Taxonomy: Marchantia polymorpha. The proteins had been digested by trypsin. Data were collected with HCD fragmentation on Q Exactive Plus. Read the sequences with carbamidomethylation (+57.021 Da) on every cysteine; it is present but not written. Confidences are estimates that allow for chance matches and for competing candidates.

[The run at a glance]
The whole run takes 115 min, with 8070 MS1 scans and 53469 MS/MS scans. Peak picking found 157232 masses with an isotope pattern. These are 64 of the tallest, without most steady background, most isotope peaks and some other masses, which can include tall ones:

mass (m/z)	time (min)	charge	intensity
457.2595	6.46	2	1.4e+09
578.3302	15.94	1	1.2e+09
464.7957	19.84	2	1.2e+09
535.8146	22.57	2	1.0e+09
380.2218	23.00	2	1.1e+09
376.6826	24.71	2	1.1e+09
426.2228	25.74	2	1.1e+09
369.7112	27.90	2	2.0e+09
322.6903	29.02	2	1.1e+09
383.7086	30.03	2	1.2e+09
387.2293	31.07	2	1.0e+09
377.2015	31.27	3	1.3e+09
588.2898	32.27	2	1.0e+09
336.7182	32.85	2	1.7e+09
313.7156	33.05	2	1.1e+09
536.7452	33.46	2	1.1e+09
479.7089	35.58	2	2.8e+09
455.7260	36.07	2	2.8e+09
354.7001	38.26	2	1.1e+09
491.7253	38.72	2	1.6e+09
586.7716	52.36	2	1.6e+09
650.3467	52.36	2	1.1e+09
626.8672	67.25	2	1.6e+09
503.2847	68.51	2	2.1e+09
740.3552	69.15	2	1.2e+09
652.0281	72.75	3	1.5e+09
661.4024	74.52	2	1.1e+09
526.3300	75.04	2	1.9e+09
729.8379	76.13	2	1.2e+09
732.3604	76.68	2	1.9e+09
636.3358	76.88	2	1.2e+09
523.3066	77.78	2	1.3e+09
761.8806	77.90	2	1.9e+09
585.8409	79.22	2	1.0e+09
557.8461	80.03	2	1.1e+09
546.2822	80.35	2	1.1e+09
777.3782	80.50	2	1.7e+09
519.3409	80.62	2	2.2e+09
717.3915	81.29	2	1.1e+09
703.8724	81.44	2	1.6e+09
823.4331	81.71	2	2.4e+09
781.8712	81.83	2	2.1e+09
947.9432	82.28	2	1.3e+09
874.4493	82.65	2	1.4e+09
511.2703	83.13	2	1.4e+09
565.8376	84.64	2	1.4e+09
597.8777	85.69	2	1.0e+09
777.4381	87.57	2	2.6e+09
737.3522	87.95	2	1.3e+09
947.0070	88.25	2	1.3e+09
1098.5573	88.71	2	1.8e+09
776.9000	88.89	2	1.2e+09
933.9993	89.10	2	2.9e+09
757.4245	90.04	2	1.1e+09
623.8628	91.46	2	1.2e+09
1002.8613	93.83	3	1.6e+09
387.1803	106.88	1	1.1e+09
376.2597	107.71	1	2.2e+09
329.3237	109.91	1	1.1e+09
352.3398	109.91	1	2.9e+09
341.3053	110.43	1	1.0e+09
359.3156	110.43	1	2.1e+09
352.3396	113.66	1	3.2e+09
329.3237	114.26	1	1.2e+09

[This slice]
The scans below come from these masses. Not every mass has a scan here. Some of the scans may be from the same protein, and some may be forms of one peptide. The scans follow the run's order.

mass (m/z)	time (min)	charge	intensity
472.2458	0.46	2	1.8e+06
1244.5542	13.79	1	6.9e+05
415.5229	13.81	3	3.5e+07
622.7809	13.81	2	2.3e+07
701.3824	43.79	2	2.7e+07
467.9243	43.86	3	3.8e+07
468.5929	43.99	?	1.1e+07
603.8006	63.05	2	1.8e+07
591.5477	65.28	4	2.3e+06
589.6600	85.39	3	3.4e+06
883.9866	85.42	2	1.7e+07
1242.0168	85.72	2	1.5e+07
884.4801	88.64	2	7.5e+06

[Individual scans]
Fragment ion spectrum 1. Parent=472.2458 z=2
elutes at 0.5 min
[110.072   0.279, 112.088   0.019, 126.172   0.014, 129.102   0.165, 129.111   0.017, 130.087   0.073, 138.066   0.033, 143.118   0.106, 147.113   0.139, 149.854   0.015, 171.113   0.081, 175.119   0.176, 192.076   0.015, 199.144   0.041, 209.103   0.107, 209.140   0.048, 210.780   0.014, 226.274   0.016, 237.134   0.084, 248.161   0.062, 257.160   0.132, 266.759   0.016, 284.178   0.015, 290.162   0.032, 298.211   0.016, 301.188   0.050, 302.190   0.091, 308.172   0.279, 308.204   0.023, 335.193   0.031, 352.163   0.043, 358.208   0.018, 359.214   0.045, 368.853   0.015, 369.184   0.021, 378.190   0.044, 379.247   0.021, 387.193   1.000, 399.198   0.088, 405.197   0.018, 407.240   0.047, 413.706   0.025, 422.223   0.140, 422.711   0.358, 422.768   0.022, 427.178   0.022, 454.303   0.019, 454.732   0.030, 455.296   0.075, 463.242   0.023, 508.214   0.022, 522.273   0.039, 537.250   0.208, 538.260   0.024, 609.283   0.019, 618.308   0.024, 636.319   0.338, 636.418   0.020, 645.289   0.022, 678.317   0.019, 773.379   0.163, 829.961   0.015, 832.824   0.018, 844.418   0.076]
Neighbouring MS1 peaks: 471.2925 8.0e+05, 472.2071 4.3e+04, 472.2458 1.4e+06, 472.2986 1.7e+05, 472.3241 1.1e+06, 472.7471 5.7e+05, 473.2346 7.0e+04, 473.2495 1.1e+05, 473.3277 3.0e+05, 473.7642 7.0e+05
Marked peaks: Imm-H at 110.072, y1-H2O at 129.102, y1-NH3 at 130.087, a2 at 143.118, y1 at 147.113, b2 at 171.113, internal AH at 209.103, internal HV-CO at 209.140, internal HV at 237.134, y2 at 248.161, b3-H2O at 290.162, b3 at 308.172, y3 at 335.193, internal HVD at 352.163, y7-H2O^2 at 378.190, a4 at 379.247, y7^2 at 387.193, y4-NH3 at 405.197, b4 at 407.240, y8-H2O^2 at 413.706, y4 at 422.223, y8^2 at 422.711, prec-H2O^2 at 463.242, y5 at 537.250, y6-H2O at 618.308, y6 at 636.319, b7-H2O at 678.317, y7 at 773.379, y8 at 844.418
Candidates, best first:
- VAHVDSSTK (0.99)

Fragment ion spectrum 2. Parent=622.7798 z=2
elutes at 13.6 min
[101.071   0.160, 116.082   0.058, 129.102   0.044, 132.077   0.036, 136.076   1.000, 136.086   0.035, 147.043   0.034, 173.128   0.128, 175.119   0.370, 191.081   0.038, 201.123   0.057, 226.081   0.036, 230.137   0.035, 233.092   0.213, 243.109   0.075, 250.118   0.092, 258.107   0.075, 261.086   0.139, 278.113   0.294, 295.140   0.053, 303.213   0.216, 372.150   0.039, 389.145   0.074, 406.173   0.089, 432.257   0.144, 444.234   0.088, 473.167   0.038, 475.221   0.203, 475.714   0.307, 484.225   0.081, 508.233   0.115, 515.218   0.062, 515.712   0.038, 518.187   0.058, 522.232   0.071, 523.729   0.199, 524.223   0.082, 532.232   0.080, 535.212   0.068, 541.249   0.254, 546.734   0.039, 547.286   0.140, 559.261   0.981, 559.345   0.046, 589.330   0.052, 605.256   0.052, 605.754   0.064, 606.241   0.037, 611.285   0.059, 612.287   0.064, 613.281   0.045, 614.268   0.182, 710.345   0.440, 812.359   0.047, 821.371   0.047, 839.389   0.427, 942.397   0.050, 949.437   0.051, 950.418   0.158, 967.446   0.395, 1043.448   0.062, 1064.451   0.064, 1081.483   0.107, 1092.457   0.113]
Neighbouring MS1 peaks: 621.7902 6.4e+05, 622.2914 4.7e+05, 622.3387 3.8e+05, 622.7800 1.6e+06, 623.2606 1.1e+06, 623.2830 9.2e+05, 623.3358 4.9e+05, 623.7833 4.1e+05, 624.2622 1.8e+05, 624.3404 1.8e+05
Marked peaks: Imm-Q at 101.071, Imm-Y at 136.076, y1 at 175.119, internal NQ at 243.109, a2 at 250.118, internal QE at 258.107, b2-NH3 at 261.086, b2 at 278.113, y2 at 303.213, internal NQE at 372.150, b3-NH3 at 389.145, b3 at 406.173, y3 at 432.257, y7-H2O^2 at 475.221, y7-NH3^2 at 475.714, y7^2 at 484.225, b4-NH3 at 518.187, b4 at 535.212, y8^2 at 541.249, y4 at 547.286, prec-NH3^2 at 614.268, y5 at 710.345, y6-H2O at 821.371, y6 at 839.389, y7-H2O at 949.437, y7-NH3 at 950.418, y7 at 967.446, y8-NH3 at 1064.451, y8 at 1081.483
Candidates, best first:
- YNQEYDEKR (0.99)

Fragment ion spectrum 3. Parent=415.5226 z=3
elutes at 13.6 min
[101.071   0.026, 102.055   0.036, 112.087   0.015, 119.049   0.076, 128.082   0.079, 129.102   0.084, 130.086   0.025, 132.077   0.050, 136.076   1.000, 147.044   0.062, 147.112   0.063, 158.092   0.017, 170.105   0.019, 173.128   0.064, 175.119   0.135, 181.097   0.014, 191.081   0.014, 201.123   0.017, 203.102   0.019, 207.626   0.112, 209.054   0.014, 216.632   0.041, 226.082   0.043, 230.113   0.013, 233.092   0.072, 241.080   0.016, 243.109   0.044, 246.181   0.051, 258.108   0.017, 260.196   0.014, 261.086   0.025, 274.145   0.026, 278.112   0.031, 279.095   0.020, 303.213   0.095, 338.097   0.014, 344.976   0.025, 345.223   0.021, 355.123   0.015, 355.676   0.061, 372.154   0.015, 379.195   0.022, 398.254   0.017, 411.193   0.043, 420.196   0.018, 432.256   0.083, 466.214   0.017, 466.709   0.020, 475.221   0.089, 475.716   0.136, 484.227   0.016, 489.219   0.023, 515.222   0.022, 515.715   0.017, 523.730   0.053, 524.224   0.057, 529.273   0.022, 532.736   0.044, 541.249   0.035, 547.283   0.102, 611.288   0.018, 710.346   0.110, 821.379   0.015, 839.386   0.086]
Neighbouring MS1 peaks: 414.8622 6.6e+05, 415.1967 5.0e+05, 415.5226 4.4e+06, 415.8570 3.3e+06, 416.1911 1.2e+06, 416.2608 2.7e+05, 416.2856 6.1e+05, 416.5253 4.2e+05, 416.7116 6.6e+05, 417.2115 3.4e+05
The same neutral mass as scan 2, at another charge and at about the same time. The peaks in common include scan 2's y1, y2, y3, y4, y5, y6, y7^2 and y8^2.
Marked peaks: Imm-Q at 101.071, Imm-E at 102.055, Imm-R-NH3 at 112.087, Imm-Y at 136.076, y1-NH3 at 158.092, y1 at 175.119, y3-H2O^2 at 207.626, y3^2 at 216.632, internal QE-CO at 230.113, internal NQ at 243.109, internal QE at 258.108, b2-NH3 at 261.086, y4^2 at 274.145, b2 at 278.112, internal YD at 279.095, y2 at 303.213, y5^2 at 355.676, y6-H2O^2 at 411.193, y6^2 at 420.196, y3 at 432.256, y7-H2O^2 at 475.221, y7-NH3^2 at 475.716, y7^2 at 484.227, y4-H2O at 529.273, y8-NH3^2 at 532.736, y8^2 at 541.249, y4 at 547.283, y5 at 710.346, y6-H2O at 821.379, y6 at 839.386
Candidates, best first:
- YNQEYDEKR (0.99)

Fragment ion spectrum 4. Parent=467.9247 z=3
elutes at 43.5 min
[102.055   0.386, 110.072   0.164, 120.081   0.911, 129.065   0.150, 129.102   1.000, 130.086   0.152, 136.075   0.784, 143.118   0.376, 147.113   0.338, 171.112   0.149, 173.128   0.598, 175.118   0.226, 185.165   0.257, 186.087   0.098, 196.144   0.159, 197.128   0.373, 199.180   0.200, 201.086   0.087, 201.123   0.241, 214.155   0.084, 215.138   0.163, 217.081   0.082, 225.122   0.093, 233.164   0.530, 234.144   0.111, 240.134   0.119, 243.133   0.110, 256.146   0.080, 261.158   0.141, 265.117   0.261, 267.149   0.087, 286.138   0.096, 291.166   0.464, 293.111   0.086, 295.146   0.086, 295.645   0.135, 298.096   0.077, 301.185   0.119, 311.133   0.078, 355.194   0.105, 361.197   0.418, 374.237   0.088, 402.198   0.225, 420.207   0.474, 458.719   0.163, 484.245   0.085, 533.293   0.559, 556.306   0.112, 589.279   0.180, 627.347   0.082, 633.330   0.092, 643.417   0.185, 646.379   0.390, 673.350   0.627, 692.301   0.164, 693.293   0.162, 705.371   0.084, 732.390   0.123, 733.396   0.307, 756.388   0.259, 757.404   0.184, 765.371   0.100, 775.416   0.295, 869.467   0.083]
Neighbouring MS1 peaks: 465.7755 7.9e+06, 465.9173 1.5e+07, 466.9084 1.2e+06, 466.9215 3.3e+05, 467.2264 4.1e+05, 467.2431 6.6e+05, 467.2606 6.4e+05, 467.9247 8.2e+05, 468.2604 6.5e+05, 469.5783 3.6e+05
Marked peaks: Imm-E at 102.055, y1-H2O at 129.102, y1-NH3 at 130.086, y1 at 147.113, y2 at 234.144, y5^2 at 267.149, y3 at 291.166, y4-H2O at 402.198, y4 at 420.207, y5 at 533.293, b5 at 556.306, b6 at 627.347, y6 at 646.379, b7 at 756.388, y7-H2O at 757.404, y7 at 775.416, b8 at 869.467
Candidates, best first:
- VKEQAAELLEGSK (0.99)

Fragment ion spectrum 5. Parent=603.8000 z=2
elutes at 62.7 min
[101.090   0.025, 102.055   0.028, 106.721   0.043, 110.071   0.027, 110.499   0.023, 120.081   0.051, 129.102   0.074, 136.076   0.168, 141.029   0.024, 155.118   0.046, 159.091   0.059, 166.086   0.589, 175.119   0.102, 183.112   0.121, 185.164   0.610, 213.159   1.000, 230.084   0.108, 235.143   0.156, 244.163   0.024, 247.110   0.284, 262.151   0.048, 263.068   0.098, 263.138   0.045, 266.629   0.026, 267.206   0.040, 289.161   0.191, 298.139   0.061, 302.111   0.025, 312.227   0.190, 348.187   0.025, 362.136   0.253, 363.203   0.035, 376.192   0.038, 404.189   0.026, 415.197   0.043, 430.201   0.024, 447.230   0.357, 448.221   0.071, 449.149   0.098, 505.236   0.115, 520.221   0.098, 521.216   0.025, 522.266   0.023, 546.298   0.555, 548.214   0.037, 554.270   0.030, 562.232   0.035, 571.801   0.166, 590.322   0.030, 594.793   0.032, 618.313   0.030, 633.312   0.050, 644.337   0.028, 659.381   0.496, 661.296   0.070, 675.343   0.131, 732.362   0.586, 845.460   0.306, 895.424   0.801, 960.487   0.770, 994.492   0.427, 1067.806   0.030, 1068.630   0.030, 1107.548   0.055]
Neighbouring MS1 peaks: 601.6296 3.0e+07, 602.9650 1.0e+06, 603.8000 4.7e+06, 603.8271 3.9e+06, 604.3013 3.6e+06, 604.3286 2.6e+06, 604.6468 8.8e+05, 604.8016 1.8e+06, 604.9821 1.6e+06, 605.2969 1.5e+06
Marked peaks: Imm-W at 159.091, y1 at 175.119, b2-CH4SO at 183.112, b2 at 247.110, y2 at 262.151, b3-CH4SO at 298.139, b3 at 362.136, y3 at 376.192, internal DWL at 415.197, y4-NH3 at 430.201, y4 at 447.230, internal M[+15.9949]DW at 449.149, a4 at 520.221, y9-CH4SO^2 at 522.266, y5 at 546.298, b4 at 548.214, y9^2 at 554.270, internal M[+15.9949]DWL at 562.232, prec-CH4SO^2 at 571.801, prec-H2O^2 at 594.793, y6 at 659.381, b5 at 661.296, y7 at 845.460, y8 at 960.487
Candidates, best first:
- VM[+15.9949]DWLVANSR (0.99)

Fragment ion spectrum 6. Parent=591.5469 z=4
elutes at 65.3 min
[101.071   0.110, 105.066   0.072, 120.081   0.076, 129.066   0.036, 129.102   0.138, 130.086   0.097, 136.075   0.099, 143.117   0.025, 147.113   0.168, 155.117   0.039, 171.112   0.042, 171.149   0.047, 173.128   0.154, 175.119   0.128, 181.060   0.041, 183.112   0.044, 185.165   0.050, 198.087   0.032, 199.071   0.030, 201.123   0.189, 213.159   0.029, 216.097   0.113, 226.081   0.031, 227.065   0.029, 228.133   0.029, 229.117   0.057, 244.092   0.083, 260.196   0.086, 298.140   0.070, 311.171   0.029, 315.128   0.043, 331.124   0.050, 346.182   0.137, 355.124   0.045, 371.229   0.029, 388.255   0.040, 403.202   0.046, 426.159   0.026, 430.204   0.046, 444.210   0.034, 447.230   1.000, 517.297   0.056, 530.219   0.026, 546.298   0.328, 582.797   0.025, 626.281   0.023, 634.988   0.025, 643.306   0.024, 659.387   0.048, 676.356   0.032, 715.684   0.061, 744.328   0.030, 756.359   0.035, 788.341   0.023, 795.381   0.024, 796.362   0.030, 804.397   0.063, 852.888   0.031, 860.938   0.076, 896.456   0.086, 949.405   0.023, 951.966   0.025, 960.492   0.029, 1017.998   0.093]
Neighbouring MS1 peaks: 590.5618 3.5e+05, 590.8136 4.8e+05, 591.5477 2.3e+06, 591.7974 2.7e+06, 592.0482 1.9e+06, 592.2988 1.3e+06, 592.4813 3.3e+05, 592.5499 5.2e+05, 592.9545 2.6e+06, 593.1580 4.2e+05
Marked peaks: Imm-Q at 101.071, y1 at 175.119, y4-NH3 at 430.204, y4 at 447.230, y5 at 546.298, y6 at 659.387, y14-H2O^2 at 795.381, y14^2 at 804.397, y15^2 at 860.938, y8 at 960.492
Candidates, best first:
- EQAAELLEGSKVM[+15.9949]DWLVANSR with an M+1 precursor (0.50)
- EQ[+0.9840]AAELLEGSKVM[+15.9949]DWLVANSR (0.35)
- something else (0.15)

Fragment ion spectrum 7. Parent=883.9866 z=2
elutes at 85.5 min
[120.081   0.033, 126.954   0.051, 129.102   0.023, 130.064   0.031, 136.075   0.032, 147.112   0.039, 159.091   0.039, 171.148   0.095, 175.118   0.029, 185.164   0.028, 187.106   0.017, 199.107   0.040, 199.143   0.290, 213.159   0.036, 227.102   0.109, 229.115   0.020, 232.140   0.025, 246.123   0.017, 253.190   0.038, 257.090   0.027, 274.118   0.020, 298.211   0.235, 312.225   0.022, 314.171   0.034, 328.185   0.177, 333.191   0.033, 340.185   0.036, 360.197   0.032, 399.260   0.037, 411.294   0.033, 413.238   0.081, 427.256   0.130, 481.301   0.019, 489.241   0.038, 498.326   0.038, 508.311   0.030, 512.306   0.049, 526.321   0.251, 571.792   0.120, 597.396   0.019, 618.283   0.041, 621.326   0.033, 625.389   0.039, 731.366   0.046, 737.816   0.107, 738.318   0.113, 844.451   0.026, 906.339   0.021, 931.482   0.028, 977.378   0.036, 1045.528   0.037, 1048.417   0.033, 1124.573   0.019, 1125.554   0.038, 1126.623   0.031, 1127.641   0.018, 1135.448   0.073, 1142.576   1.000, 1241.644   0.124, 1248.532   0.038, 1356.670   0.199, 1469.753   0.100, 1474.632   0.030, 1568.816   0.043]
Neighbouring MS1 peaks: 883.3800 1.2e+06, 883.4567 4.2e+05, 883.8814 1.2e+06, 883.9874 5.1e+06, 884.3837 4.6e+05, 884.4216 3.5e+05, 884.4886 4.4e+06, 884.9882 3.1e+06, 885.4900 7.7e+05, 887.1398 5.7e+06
Marked peaks: a2 at 171.148, y1 at 175.118, internal VL-CO at 185.164, b2 at 199.143, internal VL at 213.159, internal LD at 229.115, y2 at 232.140, b3 at 298.211, internal VVL at 312.225, internal VLD at 328.185, y3 at 360.197, b4 at 411.294, internal VVLD at 427.256, y4 at 489.241, a5 at 498.326, b5-H2O at 508.311, b5 at 526.321, y10^2 at 571.792, a6 at 597.396, y5 at 618.283, y11^2 at 621.326, b6 at 625.389, y6 at 731.366, y7 at 844.451, y8 at 931.482, y9 at 1045.528, y10-H2O at 1124.573, y10-NH3 at 1125.554, y10 at 1142.576, y11 at 1241.644, y12 at 1356.670, y13 at 1469.753, y14 at 1568.816
Candidates, best first:
- VVVLDVPNSLLEEQGR (0.99)

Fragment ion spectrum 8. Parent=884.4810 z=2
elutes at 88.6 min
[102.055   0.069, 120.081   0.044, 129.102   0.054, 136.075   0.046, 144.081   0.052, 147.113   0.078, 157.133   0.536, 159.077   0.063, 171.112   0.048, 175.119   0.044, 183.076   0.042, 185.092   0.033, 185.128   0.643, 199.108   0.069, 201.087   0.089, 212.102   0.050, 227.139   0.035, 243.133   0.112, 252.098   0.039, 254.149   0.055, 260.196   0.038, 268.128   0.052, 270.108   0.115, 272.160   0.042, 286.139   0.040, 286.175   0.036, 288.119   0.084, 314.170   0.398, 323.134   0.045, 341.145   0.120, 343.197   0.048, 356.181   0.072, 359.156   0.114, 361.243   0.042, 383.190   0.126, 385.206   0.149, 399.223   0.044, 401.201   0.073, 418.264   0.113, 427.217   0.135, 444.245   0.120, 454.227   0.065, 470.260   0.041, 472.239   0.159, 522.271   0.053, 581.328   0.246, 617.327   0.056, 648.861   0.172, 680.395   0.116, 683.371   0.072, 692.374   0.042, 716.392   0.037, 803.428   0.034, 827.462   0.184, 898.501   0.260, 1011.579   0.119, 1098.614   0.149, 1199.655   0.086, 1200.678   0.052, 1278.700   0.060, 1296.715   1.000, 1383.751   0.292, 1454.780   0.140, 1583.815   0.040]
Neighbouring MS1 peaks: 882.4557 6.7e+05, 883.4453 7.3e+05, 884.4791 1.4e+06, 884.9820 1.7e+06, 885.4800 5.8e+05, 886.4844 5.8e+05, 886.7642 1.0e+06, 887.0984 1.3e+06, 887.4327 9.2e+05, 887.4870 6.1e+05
Marked peaks: Imm-E at 102.055, Imm-F at 120.081, y1-H2O at 129.102, Imm-Y at 136.075, y1 at 147.113, a2 at 157.133, internal AS at 159.077, internal PT-CO at 171.112, internal EA-H2O at 183.076, internal SP at 185.092, b2 at 185.128, internal PT at 199.108, internal EA at 201.087, internal LE at 243.133, internal SLA-H2O at 254.149, y2 at 260.196, internal SPT-H2O at 268.128, internal EAS-H2O at 270.108, internal SLA at 272.160, internal SPT at 286.139, a3 at 286.175, internal EAS at 288.119, b3 at 314.170, y3 at 361.243, b4 at 385.206, internal PTSL at 399.223, internal LEAS at 401.201, y4 at 418.264, a5 at 444.245, b5-H2O at 454.227, internal PTSLA at 470.260, b5 at 472.239, y5 at 581.328, internal PTSLAF at 617.327, y12^2 at 648.861, y6 at 680.395, y13-H2O^2 at 683.371, y13^2 at 692.374, y7 at 827.462, y8 at 898.501, y9 at 1011.579, y10 at 1098.614, y11 at 1199.655, y12-H2O at 1278.700, y12 at 1296.715, y13 at 1383.751, y14 at 1454.780, y15 at 1583.815
Candidates, best first:
- ALEASPTSLAFVYGTLK (0.99)

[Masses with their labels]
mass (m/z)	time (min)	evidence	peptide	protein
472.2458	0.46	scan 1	VAHVDSSTK	Gamma-glutamylcyclotransferase family protein (A0A176VKF1)
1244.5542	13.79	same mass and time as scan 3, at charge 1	YNQEYDEKR	peptidylprolyl isomerase (A0A176W5K0)
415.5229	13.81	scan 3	YNQEYDEKR	peptidylprolyl isomerase (A0A176W5K0)
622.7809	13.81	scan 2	YNQEYDEKR	peptidylprolyl isomerase (A0A176W5K0)
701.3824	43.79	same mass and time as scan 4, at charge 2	VKEQAAELLEGSK	peptidylprolyl isomerase (A0A176W5K0)
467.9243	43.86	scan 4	VKEQAAELLEGSK	peptidylprolyl isomerase (A0A176W5K0)
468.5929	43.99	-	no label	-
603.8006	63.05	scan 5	VM[+15.9949]DWLVANSR	peptidylprolyl isomerase (A0A176W5K0)
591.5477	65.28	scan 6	EQAAELLEGSKVM[+15.9949]DWLVANSR with an M+1 precursor (uncertain)	peptidylprolyl isomerase (A0A176W5K0)
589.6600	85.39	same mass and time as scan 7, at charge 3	VVVLDVPNSLLEEQGR	peptidylprolyl isomerase (A0A176W5K0)
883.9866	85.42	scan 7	VVVLDVPNSLLEEQGR	peptidylprolyl isomerase (A0A176W5K0)
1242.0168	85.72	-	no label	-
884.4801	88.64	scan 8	ALEASPTSLAFVYGTLK	Gamma-glutamylcyclotransferase family protein (A0A176VKF1)

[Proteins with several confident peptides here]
- Scans 1 and 8: 2 peptides of Gamma-glutamylcyclotransferase family protein (AXG93_4905s1250, A0A176VKF1). These scans cover residues 38-46 and 57-73 of its 279 residues.
- Scans 2, 3, 4, 5, 6 and 7: 5 peptides of peptidylprolyl isomerase (AXG93_1468s1000, A0A176W5K0). These scans cover residues 420-435 and 516-547 of its 557 residues.